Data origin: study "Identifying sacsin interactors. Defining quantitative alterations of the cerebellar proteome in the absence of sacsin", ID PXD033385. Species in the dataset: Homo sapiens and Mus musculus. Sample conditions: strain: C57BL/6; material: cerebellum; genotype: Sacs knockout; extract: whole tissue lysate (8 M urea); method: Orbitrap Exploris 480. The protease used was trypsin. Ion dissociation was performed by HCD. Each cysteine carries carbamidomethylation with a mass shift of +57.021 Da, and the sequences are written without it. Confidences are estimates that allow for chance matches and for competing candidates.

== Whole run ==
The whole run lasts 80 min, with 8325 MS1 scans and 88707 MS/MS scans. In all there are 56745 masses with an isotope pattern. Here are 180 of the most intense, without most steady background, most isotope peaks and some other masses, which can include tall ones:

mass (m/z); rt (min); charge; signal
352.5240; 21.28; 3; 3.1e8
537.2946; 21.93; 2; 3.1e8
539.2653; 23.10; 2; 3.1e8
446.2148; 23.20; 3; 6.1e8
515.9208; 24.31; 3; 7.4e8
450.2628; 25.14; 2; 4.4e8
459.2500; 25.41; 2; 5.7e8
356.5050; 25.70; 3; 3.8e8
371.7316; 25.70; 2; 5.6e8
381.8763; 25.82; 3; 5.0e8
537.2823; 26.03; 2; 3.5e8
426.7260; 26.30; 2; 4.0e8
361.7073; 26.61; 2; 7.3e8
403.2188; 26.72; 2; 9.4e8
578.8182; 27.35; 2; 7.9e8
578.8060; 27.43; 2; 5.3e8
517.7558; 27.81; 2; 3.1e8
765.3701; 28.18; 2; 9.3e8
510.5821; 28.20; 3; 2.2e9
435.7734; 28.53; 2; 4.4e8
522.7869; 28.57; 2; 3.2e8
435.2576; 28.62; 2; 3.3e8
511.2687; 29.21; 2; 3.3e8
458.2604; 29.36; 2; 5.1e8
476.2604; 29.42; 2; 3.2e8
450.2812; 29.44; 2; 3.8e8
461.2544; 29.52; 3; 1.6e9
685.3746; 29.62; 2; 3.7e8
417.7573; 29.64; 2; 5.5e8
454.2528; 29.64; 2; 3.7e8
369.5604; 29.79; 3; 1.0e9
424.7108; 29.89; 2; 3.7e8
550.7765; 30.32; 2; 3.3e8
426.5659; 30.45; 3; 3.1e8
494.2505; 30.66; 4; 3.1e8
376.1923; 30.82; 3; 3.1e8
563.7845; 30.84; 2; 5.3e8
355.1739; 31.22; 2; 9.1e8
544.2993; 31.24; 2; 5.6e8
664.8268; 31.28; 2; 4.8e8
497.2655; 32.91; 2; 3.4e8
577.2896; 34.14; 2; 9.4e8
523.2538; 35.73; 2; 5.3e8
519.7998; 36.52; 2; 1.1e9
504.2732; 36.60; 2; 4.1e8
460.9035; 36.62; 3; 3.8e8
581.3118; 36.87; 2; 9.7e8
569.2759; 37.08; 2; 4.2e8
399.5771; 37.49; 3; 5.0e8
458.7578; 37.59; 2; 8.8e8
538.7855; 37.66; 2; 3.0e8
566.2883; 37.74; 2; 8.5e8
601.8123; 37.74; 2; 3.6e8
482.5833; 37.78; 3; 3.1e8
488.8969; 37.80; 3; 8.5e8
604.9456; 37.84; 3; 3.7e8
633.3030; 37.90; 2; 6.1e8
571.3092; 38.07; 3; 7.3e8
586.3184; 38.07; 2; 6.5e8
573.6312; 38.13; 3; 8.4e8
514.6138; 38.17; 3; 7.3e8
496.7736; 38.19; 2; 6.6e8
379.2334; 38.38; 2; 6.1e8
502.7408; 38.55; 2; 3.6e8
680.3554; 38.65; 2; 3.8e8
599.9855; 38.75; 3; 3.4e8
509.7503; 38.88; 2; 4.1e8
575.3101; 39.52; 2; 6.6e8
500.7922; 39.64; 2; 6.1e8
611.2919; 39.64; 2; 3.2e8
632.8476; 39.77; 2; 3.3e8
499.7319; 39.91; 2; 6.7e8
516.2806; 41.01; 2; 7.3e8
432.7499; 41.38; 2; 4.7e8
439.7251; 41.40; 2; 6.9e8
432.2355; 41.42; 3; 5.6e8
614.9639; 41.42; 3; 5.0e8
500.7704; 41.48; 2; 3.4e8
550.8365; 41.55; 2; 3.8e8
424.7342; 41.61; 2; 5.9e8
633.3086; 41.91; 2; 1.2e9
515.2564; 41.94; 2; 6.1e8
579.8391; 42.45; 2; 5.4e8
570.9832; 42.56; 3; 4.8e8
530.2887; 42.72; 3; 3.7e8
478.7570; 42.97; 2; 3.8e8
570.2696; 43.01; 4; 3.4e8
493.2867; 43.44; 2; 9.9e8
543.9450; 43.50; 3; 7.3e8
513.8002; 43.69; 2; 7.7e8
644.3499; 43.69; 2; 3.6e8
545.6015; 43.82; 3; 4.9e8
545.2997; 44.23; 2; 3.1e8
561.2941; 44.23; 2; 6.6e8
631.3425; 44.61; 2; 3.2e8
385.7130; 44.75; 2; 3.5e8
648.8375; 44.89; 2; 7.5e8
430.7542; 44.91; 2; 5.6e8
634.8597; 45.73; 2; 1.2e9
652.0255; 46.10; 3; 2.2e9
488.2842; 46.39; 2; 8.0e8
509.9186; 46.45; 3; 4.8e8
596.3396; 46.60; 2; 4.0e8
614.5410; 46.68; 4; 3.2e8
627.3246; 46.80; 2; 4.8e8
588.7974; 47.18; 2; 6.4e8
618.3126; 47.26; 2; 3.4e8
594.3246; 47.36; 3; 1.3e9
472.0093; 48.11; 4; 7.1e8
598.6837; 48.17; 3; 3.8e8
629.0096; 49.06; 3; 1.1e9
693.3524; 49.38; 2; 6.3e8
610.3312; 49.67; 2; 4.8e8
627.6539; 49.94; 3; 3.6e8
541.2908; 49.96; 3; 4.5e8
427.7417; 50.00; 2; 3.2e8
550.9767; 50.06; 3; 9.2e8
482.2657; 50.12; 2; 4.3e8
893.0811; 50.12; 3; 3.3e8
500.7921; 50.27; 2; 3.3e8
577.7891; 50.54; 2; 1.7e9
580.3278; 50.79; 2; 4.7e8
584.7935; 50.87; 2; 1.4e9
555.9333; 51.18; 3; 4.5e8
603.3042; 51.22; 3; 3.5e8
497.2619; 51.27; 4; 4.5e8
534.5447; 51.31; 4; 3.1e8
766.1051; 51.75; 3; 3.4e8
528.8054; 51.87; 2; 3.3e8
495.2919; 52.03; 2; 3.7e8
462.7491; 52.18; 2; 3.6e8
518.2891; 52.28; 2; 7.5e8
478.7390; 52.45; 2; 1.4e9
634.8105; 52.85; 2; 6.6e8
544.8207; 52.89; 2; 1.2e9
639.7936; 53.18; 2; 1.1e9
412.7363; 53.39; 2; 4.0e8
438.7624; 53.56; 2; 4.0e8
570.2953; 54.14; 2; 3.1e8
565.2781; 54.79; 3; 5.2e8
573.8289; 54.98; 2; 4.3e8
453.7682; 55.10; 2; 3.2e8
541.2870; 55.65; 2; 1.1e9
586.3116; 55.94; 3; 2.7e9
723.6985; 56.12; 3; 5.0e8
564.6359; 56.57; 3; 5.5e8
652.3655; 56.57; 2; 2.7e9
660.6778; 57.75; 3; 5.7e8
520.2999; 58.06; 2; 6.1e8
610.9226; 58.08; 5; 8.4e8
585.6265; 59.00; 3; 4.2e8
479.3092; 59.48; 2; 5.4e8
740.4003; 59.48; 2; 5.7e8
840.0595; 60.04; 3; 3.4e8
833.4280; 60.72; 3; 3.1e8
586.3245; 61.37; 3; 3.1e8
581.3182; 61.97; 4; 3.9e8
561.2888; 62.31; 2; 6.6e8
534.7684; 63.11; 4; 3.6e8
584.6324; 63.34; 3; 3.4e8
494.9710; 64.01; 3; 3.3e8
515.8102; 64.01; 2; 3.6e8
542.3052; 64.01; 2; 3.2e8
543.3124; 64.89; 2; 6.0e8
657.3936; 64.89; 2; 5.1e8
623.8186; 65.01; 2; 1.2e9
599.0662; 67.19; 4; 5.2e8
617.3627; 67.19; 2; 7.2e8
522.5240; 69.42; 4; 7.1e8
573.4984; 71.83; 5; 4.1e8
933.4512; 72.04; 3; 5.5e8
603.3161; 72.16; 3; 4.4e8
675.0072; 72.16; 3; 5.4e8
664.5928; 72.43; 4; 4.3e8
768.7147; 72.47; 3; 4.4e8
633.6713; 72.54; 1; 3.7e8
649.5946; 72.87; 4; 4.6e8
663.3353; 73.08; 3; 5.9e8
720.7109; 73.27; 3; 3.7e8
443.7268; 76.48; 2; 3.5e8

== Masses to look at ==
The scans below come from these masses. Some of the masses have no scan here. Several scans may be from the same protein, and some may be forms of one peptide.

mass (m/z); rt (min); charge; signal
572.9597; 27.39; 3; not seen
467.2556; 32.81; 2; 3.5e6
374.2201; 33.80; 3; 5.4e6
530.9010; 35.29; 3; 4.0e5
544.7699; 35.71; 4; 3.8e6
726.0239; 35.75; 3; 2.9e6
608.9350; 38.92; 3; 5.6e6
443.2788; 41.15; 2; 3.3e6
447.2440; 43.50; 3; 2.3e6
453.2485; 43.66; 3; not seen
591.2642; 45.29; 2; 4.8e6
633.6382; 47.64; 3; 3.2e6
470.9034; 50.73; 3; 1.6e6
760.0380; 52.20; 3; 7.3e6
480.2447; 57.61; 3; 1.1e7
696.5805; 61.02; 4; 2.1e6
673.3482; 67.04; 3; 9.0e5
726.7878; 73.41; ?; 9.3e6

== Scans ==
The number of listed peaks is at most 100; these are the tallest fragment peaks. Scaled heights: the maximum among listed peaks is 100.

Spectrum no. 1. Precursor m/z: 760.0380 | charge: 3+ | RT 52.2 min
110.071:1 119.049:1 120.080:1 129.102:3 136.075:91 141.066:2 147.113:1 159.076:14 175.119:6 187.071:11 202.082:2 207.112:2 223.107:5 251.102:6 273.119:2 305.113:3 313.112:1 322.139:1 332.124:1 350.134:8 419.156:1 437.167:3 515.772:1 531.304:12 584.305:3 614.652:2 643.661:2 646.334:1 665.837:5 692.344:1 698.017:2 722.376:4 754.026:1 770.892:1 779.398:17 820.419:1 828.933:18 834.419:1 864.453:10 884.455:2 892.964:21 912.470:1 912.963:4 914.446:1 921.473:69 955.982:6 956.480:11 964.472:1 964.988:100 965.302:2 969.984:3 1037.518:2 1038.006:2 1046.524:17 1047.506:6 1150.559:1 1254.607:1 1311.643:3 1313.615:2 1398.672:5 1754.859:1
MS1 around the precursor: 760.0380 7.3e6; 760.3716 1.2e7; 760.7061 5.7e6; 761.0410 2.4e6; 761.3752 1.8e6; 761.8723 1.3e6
Hits: {"DAYSGGAVNLYHVREDGWIR": "99%"}
Labelled peaks:
110.071 → immonium H
136.075 → immonium Y
159.076 → a2
175.119 → y1
187.071 → b2
202.082 → int(SGG)
223.107 → int(YS-CO)
251.102 → int(YS)
273.119 → int(SGGA)
322.139 → a3
332.124 → b3-H2O
350.134 → b3
419.156 → b4-H2O
437.167 → b4
515.772 → y8++
531.304 → y4
584.305 → y9++
643.661 → y17+++
646.334 → y5
665.837 → y10++
698.017 → y18+++
722.376 → y11++
770.892 → y12-NH3++
779.398 → y12++
820.419 → y13-NH3++
828.933 → y13++
864.453 → y14++
884.455 → y15-NH3++
892.964 → y15++
912.470 → y16-H2O++
912.963 → y16-NH3++
914.446 → y7-NH3
921.473 → y16++
955.982 → y17-H2O++
956.480 → y17-NH3++
964.988 → y17++
1037.518 → y18-H2O++
1038.006 → y18-NH3++
1046.524 → y18++

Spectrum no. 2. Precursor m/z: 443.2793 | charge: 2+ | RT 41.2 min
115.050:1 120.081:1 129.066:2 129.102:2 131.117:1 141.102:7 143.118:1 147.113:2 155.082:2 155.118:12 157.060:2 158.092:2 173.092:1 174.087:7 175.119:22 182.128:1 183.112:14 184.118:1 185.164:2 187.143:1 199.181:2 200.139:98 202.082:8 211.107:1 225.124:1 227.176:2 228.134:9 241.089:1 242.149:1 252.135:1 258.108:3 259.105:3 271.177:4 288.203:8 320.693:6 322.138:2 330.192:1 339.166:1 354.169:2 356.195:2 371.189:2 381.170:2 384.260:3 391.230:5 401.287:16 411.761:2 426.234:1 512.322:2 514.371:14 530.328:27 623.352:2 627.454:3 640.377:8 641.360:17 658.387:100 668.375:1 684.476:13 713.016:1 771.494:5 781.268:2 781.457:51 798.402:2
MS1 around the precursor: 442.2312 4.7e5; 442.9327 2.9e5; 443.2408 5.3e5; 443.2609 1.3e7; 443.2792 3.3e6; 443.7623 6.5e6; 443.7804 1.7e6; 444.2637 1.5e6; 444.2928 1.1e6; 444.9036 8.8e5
Hits: {"NSGIIILR": "99%"}
Labelled peaks:
158.092 → y1-NH3
174.087 → a2
175.119 → y1
202.082 → b2
259.105 → b3
271.177 → y2-NH3
288.203 → y2
384.260 → y3-NH3
401.287 → y3
514.371 → y4
627.454 → y5
684.476 → y6

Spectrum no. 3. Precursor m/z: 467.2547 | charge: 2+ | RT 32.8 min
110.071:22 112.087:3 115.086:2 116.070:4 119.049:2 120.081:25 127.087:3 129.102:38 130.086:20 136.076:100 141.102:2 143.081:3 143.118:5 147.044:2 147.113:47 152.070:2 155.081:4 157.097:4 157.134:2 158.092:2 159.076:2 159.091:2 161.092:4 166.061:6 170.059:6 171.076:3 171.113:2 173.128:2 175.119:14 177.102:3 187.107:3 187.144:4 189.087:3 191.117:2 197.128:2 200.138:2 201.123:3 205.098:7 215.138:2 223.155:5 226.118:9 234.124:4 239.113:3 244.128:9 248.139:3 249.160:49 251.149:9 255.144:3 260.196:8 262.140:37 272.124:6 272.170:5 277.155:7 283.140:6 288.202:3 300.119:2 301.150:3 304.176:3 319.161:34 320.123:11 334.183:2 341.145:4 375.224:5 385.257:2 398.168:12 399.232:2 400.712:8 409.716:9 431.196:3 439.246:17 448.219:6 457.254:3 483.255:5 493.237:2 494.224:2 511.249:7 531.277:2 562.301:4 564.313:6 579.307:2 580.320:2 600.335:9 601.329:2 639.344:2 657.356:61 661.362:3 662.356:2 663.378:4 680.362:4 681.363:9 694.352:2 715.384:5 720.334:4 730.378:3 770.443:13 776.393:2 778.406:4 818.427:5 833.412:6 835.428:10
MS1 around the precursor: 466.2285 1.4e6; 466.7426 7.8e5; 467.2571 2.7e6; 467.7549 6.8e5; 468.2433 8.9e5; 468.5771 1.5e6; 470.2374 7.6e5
Hits: {"YLGPQDLK": "99%"}
Labelled peaks:
129.102 → y1-H2O
130.086 → y1-NH3
136.076 → immonium Y
147.113 → y1
249.160 → a2
260.196 → y2
277.155 → b2
283.140 → int(GPQ)
341.145 → int(PQD)
375.224 → y3
398.168 → int(GPQD)
600.335 → y5
639.344 → y6-H2O
657.356 → y6
770.443 → y7

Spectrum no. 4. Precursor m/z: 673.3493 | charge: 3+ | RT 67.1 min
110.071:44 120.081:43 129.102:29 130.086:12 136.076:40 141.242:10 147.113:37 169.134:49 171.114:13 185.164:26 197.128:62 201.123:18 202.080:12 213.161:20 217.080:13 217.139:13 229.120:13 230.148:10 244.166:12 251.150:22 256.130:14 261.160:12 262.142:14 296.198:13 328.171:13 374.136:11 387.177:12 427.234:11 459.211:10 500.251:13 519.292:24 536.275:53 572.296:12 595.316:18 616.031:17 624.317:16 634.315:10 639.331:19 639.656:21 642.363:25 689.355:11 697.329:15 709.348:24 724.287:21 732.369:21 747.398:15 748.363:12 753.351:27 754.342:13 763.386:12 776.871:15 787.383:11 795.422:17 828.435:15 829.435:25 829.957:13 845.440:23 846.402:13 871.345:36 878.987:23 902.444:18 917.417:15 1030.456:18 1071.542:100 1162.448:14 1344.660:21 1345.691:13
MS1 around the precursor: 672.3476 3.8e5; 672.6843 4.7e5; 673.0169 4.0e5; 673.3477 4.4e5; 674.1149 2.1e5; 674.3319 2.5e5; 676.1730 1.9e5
Hits: {"VPVMMLSSVPELHGYIDK isolated at M+3": "99%"}
Labelled peaks:
110.071 → immonium H
129.102 → y1-H2O
130.086 → y1-NH3
136.076 → immonium Y
147.113 → y1
169.134 → a2
197.128 → b2
262.142 → y2
296.198 → b3
328.171 → int(PVM)
427.234 → b4
459.211 → int(PVMM)
536.275 → y9++
572.296 → int(PVMML)
595.316 → y5
639.331 → y17+++
697.329 → int(PELHGY)
732.369 → y6
828.435 → y7-NH3
829.435 → y7-NH3 M+1
845.440 → b8
1071.542 → y9
1344.660 → y12

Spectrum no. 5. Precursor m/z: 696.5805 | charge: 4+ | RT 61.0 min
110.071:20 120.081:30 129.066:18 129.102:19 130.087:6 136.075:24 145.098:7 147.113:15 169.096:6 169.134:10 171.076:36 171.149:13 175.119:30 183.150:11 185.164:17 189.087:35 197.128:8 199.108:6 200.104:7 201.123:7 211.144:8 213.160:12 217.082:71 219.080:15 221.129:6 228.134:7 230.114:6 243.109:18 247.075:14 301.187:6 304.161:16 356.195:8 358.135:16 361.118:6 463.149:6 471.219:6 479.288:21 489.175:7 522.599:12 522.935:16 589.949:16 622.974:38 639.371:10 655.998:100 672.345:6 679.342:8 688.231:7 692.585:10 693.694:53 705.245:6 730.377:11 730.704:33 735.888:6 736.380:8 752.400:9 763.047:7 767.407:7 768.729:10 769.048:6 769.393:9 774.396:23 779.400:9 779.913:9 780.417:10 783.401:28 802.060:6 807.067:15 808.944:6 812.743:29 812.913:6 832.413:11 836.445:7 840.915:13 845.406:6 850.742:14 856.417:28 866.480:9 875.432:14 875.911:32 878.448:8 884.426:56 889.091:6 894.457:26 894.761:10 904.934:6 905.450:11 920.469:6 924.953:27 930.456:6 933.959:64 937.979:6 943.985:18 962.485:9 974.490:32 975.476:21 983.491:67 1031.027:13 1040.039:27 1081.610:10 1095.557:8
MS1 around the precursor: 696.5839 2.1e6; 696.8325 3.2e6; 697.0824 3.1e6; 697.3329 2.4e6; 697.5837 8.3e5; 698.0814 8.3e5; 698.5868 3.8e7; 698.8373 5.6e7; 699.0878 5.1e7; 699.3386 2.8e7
Hits: {"TDMDNQIVVSDYAQMDRVLREER": "99%"}
Labelled peaks:
136.075 → immonium Y
175.119 → y1
185.164 → int(IV-CO)
189.087 → a2
200.104 → int(AQ)
213.160 → int(IV)
217.082 → b2
219.080 → int(DM-CO)
243.109 → int(NQ)
247.075 → int(DM)
304.161 → y2
356.195 → int(NQI)
358.135 → int(DNQ)
361.118 → int(MDN)
463.149 → b4
471.219 → int(DNQI)
479.288 → y7++
489.175 → int(MDNQ)
522.599 → y12+++
522.935 → y12+++ M+1
589.949 → y14+++
622.974 → y15+++
655.998 → y16+++
688.231 → b6-NH3
693.694 → y17+++
705.245 → b6
736.380 → y18+++
774.396 → y19+++
783.401 → y12++
812.743 → y20+++
840.915 → y13++
856.417 → y21+++
875.432 → y14-H2O++
875.911 → y14-NH3++
884.426 → y14++
894.761 → y22+++
924.953 → y15-H2O++
933.959 → y15++
974.490 → y16-H2O++
983.491 → y16++
1031.027 → y17-H2O++
1040.039 → y17++
1095.557 → y18-NH3++

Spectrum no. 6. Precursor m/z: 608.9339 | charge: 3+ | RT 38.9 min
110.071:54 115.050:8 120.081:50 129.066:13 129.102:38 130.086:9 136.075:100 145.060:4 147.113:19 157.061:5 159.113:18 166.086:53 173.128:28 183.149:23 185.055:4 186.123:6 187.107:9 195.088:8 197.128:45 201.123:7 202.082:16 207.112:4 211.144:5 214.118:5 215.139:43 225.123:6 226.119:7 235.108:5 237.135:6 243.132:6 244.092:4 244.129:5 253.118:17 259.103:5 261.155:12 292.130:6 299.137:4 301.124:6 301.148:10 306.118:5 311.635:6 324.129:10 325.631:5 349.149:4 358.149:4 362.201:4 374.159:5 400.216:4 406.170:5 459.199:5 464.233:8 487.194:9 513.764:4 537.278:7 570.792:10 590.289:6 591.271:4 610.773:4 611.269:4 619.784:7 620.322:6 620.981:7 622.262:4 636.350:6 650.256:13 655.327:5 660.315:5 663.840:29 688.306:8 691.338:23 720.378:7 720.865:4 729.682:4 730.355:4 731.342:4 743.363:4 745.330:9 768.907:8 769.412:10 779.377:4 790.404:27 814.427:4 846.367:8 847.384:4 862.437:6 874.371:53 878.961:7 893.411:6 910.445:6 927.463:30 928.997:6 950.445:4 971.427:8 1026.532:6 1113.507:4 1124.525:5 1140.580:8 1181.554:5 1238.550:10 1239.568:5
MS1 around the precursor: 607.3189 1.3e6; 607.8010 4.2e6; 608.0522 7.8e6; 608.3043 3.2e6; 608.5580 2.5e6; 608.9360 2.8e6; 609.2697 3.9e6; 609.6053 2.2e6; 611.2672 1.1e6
Hits: {"SNSGPYR[Dimethyl]GGYGGGYGGGSF": "30%"}
Labelled peaks:
120.081 → immonium F
136.075 → immonium Y
166.086 → y1
185.055 → b2-NH3
202.082 → b2
235.108 → y2-H2O
253.118 → y2
259.103 → int(NSG)
292.130 → y3-H2O
349.149 → y4-H2O
406.170 → y5-H2O
591.271 → b12++
610.773 → b13-H2O++
611.269 → b13-NH3++
619.784 → b13++
731.342 → y15-H2O++
1124.525 → b11
1181.554 → b12
1238.550 → b13

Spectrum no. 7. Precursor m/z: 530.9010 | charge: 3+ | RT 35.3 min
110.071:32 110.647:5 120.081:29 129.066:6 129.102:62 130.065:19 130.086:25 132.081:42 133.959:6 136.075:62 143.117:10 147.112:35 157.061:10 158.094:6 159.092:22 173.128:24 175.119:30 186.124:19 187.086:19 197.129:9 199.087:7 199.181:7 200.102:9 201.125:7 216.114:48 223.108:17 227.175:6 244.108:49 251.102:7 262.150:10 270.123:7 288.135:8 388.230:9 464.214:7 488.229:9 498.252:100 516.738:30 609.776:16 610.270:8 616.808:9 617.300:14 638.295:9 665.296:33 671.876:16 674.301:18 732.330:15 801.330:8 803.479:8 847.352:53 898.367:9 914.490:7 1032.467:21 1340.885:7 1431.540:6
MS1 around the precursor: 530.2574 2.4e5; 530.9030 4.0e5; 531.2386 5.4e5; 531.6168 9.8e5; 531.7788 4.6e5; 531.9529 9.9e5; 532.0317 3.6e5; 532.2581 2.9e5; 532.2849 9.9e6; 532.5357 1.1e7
Hits: {"GWEWGKDDNDNVR": "99%"}
Labelled peaks:
158.094 → y1-NH3
159.092 → immonium W
175.119 → y1
216.114 → a2
244.108 → b2
388.230 → y3
488.229 → y8++
516.738 → y9++
609.776 → y10++
617.300 → y5
665.296 → y11-H2O++
674.301 → y11++
732.330 → y6
847.352 → y7
1032.467 → y9

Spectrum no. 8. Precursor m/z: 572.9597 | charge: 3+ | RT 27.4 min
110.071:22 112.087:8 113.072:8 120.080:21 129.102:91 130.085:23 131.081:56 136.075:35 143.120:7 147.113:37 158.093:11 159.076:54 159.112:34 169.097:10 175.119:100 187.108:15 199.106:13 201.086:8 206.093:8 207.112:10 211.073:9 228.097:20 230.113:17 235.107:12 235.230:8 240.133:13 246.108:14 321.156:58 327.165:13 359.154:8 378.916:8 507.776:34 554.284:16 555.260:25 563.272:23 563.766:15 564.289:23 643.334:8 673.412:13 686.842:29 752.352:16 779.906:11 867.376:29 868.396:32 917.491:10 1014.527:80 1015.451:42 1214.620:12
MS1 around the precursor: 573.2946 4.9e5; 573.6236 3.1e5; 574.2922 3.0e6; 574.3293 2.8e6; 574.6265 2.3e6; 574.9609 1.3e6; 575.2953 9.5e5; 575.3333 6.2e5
Hits: {"SASVSAAEPEDKGDIIK": "99%"}
Labelled peaks:
129.102 → y1-H2O
130.085 → y1-NH3
131.081 → a2
147.113 → y1
159.076 → b2
228.097 → b3-H2O
230.113 → int(SAA)
246.108 → b3
327.165 → b4-H2O
359.154 → int(SAAE)
507.776 → y9++
643.334 → y12++
686.842 → y13++
779.906 → y15++
917.491 → y8
1214.620 → y11

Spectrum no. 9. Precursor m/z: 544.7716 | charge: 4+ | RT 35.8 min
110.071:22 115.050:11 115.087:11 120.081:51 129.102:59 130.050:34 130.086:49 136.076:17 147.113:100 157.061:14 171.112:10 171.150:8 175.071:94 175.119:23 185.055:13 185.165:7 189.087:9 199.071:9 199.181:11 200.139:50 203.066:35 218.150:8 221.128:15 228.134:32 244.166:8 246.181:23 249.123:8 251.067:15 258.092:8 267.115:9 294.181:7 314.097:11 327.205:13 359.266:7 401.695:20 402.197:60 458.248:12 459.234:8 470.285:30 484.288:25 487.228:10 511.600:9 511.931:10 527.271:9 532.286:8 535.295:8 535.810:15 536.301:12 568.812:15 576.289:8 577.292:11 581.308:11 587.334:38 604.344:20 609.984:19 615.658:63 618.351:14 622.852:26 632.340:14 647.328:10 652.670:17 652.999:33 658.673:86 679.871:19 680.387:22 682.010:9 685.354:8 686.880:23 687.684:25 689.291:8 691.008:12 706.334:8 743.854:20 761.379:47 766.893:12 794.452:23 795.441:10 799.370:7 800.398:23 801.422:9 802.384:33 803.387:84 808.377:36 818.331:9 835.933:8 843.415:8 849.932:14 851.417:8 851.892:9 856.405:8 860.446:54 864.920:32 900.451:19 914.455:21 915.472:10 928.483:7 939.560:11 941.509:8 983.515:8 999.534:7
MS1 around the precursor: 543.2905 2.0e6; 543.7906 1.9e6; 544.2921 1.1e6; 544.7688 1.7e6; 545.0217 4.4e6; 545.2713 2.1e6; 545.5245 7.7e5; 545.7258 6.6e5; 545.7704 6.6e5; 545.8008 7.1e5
Hits: {"DSESRNENASFPRTPELVK": "99%"}
Labelled peaks:
120.081 → immonium F
129.102 → y1-H2O
130.086 → y1-NH3
147.113 → y1
175.071 → a2
185.055 → b2-H2O
203.066 → b2
246.181 → y2
314.097 → b3-H2O
359.266 → y3
470.285 → y8++
487.228 → int(ESRN)
581.308 → int(PRTPE)
587.334 → y10++
615.658 → y16+++
622.852 → y11++
658.673 → y17+++
679.871 → y12++
687.684 → y18+++
689.291 → b6
801.422 → y14++
818.331 → b7
939.560 → y8

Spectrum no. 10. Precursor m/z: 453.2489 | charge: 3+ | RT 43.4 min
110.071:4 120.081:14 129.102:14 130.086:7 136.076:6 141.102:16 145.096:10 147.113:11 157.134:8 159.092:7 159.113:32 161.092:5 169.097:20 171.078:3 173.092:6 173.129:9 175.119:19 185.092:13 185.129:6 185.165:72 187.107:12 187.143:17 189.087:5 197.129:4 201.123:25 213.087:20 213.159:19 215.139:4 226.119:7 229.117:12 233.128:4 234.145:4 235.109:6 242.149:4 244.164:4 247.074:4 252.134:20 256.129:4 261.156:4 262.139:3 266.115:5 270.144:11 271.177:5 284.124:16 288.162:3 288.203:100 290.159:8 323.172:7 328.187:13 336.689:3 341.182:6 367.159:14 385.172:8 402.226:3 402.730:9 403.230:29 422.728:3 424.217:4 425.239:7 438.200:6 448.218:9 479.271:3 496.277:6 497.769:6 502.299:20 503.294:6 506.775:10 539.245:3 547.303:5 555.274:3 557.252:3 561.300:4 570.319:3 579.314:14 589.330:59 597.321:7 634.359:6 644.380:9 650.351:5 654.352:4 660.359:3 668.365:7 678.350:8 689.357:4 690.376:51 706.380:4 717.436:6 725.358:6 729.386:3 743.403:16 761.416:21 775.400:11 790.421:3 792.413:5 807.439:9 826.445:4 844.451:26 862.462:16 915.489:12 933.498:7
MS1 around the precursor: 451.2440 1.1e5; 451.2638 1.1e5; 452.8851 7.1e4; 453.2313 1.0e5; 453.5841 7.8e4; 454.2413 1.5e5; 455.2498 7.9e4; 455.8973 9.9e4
Hits: {"VIDPATATSVDLR": "99%"}
Labelled peaks:
141.102 → int(PA-CO)
145.096 → int(AT-CO)
159.113 → int(SV-CO)
161.092 → int(TS-CO)
169.097 → int(PA)
171.078 → int(TS-H2O)
173.092 → int(AT)
175.119 → y1
185.092 → int(DP-CO)
185.165 → a2
187.107 → int(SV)
189.087 → int(TS)
201.123 → int(ID-CO)
213.087 → int(DP)
213.159 → b2
229.117 → int(ID)
252.134 → int(PAT-H2O)
270.144 → int(PAT)
271.177 → y2-NH3
284.124 → int(DPA)
288.203 → y2
328.187 → b3
336.689 → y6-H2O++
341.182 → int(PATA)
385.172 → int(DPAT)
403.230 → y3
422.728 → y8-H2O++
425.239 → b4
496.277 → b5
502.299 → y4
506.775 → y10-H2O++
579.314 → b6-H2O
589.330 → y5
597.321 → b6
650.351 → b7-H2O
668.365 → b7
690.376 → y6
743.403 → y7-H2O
761.416 → y7
844.451 → y8-H2O
862.462 → y8
915.489 → y9-H2O
933.498 → y9

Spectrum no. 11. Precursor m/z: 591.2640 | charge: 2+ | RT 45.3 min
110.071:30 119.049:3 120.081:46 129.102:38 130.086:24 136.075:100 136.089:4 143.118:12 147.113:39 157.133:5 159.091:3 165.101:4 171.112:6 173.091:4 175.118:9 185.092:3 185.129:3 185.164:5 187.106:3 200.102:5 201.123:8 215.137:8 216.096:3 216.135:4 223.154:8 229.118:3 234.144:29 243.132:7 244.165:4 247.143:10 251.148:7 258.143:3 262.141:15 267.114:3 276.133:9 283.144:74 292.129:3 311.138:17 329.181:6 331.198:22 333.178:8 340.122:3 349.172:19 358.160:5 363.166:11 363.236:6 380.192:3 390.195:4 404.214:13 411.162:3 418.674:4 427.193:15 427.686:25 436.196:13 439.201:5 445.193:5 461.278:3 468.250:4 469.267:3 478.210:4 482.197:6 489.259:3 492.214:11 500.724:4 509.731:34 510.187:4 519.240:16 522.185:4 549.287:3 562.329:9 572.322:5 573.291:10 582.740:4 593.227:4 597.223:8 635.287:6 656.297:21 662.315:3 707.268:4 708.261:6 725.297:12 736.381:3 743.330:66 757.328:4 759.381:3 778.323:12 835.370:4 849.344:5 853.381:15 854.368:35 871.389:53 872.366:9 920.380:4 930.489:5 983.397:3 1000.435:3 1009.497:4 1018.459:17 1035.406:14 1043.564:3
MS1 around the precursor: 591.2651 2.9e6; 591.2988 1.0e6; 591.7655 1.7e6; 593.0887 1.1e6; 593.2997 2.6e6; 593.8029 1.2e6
Hits: {"YFQSHDAADK": "99%"}
Labelled peaks:
110.071 → immonium H
120.081 → immonium F
129.102 → y1-H2O
130.086 → y1-NH3
136.075 → immonium Y
147.113 → y1
216.096 → int(QS)
262.141 → y2
276.133 → int(FQ)
283.144 → a2
311.138 → b2
333.178 → y3
340.122 → int(SHD)
363.166 → y7-H2O++
404.214 → y4
411.162 → int(SHDA)
427.193 → y8-H2O++
427.686 → y8-NH3++
436.196 → y8++
439.201 → b3
500.724 → y9-H2O++
509.731 → y9++
519.240 → y5
582.740 → precursor-NH3++
656.297 → y6
743.330 → y7
778.323 → b6
849.344 → b7
853.381 → y8-H2O
854.368 → y8-NH3
871.389 → y8
920.380 → b8
1000.435 → y9-H2O
1018.459 → y9
1035.406 → b9

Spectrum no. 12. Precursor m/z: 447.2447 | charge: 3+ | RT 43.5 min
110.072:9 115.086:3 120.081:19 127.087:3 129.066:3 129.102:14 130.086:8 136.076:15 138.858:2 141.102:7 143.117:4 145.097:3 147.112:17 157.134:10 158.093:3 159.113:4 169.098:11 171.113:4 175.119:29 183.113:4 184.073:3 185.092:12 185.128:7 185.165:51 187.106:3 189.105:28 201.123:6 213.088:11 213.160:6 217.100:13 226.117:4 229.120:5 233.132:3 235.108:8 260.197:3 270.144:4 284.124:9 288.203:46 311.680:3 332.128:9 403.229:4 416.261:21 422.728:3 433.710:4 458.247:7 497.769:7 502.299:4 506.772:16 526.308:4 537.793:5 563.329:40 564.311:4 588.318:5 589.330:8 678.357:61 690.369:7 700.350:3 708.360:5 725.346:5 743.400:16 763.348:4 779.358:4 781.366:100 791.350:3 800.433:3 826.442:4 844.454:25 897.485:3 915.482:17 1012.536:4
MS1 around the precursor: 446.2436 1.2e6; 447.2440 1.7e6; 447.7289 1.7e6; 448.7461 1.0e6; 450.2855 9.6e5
Compared with scan 10, this peptide measures about 18.01 Da lighter. The peaks in common include that scan's b2, y1, y2, y3, y4 and y5. Moved by the same mass: scan 10's y7 to 743.400, y8 to 844.454, y9 to 915.482.
Hits: {"VIDPATAT[Dehydrated]SVDLR": "50%", "VIDPAT[Dehydrated]ATSVDLR": "25%"}
Labelled peaks (first sequence):
158.093 → y1-NH3
175.119 → y1
185.165 → a2
213.160 → b2
270.144 → int(PAT)
284.124 → int(DPA)
288.203 → y2
403.229 → y3
422.728 → y8++
458.247 → y9++
497.769 → y10-H2O++
502.299 → y4
506.772 → y10++
589.330 → y5
743.400 → y7
826.442 → y8-H2O
844.454 → y8
897.485 → y9-H2O
915.482 → y9
1012.536 → y10

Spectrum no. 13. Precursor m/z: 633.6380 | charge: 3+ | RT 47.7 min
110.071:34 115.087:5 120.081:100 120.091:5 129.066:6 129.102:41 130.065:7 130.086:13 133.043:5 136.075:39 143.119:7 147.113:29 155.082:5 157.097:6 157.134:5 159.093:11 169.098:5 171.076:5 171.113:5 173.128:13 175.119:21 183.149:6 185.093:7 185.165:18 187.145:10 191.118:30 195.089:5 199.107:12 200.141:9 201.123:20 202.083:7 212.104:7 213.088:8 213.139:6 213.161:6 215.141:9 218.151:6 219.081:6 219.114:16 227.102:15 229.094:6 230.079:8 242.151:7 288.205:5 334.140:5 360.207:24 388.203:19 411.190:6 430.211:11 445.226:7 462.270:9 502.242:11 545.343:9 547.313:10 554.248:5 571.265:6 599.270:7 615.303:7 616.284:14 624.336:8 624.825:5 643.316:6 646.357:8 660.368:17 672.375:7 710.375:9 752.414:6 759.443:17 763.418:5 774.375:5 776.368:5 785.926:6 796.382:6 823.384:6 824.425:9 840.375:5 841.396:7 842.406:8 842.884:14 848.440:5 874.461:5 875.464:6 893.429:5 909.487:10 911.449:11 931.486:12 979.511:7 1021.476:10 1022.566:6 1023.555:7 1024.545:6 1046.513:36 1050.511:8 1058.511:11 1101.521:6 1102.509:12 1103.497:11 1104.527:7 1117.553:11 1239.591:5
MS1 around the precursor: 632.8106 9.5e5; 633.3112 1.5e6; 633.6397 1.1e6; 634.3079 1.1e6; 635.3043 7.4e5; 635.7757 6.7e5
Hits: {"LSTEPSPEFSNYSEIAK": "99%"}
Labelled peaks:
120.081 → immonium F
129.102 → y1-H2O
130.086 → y1-NH3
136.075 → immonium Y
147.113 → y1
173.128 → a2
200.141 → y2-H2O
201.123 → b2
218.151 → y2
411.190 → int(EPSP)
547.313 → y5
615.303 → b6
710.375 → y6
823.384 → b8-H2O
824.425 → y7
841.396 → b8
893.429 → y16++
911.449 → y8
1058.511 → y9

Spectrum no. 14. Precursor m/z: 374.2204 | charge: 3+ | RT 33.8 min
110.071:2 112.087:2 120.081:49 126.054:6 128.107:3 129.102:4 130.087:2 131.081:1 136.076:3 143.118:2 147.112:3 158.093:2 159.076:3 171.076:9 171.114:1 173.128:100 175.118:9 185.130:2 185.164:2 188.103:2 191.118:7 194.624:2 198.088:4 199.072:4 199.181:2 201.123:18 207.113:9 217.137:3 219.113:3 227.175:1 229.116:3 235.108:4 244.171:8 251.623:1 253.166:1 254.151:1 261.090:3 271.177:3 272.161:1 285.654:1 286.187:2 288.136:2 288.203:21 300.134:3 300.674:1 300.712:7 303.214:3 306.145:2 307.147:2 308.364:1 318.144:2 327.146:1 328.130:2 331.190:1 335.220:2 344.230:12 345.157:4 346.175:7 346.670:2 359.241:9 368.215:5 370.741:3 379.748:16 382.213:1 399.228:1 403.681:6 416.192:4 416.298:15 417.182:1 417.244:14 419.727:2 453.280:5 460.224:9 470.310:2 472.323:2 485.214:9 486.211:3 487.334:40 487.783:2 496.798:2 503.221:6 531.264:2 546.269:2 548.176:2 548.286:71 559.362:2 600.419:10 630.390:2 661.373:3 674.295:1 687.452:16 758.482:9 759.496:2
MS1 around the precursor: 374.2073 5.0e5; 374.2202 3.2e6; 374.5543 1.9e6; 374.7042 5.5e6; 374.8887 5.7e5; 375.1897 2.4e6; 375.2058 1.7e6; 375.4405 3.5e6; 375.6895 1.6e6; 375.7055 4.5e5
Hits: {"QSFASLALRK": "99%"}
Labelled peaks:
112.087 → immonium R-NH3
120.081 → immonium F
129.102 → y1-H2O
130.087 → y1-NH3
147.112 → y1
188.103 → a2
198.088 → b2-H2O
199.072 → b2-NH3
244.171 → y4++
254.151 → int(ASL-H2O)
272.161 → int(ASL)
286.187 → y2-NH3
288.136 → int(SFA-H2O)
300.712 → y5++
303.214 → y2
306.145 → int(SFA)
335.220 → y6-H2O++
344.230 → y6++
345.157 → b3-H2O
368.215 → precursor-H2O+++
370.741 → y7-H2O++
379.748 → y7++
416.192 → b4-H2O
416.298 → y3
453.280 → y8++
470.310 → y4-NH3
487.334 → y4
496.798 → y9++
503.221 → b5-H2O
600.419 → y5
687.452 → y6
758.482 → y7

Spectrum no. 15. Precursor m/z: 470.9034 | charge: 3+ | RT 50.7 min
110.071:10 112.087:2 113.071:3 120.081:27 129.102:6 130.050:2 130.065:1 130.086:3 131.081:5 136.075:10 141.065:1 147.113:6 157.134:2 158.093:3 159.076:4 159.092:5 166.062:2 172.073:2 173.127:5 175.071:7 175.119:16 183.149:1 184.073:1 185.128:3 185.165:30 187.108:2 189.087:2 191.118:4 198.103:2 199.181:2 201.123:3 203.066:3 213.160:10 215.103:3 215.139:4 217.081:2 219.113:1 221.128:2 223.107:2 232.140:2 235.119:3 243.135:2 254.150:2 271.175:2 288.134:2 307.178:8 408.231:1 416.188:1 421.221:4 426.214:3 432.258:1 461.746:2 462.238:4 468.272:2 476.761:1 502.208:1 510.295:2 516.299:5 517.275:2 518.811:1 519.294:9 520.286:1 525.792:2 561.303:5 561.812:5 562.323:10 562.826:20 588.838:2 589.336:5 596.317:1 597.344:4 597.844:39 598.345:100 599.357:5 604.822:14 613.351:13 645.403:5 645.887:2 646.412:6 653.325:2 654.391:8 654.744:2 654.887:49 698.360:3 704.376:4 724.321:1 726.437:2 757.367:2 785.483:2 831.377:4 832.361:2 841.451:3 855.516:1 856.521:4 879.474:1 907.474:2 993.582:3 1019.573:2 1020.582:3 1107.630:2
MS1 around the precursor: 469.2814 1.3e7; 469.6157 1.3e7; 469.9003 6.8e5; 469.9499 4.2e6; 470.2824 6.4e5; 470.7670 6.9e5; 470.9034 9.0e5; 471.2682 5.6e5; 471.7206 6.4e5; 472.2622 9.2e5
Hits: {"DSSADRFLSSLGR": "99%"}
Labelled peaks:
112.087 → immonium R-NH3
120.081 → immonium F
158.093 → y1-NH3
175.071 → a2
175.119 → y1
203.066 → b2
232.140 → y2
432.258 → y4
468.272 → y8++
517.275 → y9-NH3++
519.294 → y5
525.792 → y9++
561.303 → y10++
596.317 → y11-NH3++
604.822 → y11++

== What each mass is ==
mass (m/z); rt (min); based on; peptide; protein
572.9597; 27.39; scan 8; SASVSAAEPEDKGDIIK; Vps13a
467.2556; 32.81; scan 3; YLGPQDLK; Ank3
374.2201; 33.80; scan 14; QSFASLALRK; Ank3
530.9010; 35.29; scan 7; GWEWGKDDNDNVR; Otud7b
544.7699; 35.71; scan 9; DSESRNENASFPRTPELVK; Rtn4
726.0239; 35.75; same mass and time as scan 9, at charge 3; DSESRNENASFPRTPELVK; Rtn4
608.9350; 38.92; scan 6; SNSGPYR[Dimethyl]GGYGGGYGGGSF (only a guess); Hnrnpa0, if the peptide is right
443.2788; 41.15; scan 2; NSGIIILR; Cpne2
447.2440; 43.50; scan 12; VIDPATAT[Dehydrated]SVDLR (uncertain); Cct4, if the peptide is right
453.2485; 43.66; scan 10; VIDPATATSVDLR; Cct4
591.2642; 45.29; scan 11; YFQSHDAADK; Hnrnpa0
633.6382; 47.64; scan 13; LSTEPSPEFSNYSEIAK; Rtn4
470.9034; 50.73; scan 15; DSSADRFLSSLGR; Abca1
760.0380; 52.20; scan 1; DAYSGGAVNLYHVREDGWIR; Psmb5
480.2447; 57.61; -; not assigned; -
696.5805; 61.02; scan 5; TDMDNQIVVSDYAQMDRVLREER; Cct4
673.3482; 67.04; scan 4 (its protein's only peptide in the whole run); VPVMMLSSVPELHGYIDK isolated at M+3; Mcf2l (rests on one peptide)
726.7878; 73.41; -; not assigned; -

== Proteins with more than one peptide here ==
- Scans 3 and 14: 2 peptides of Ankyrin-3 (Ank3, G5E8K5). These scans cover residues 884-891 and 1450-1459 of its 1961 residues.
- Scans 5 and 10: 2 peptides of T-complex protein 1 subunit delta (Cct4, P80315). These scans cover residues 194-206 and 258-280 of its 539 residues. Scan 12 may belong here too.
- Scans 9 and 13: 2 peptides of Reticulon-4 (Rtn4, Q99P72). These scans cover residues 417-435 and 685-701 of its 1162 residues.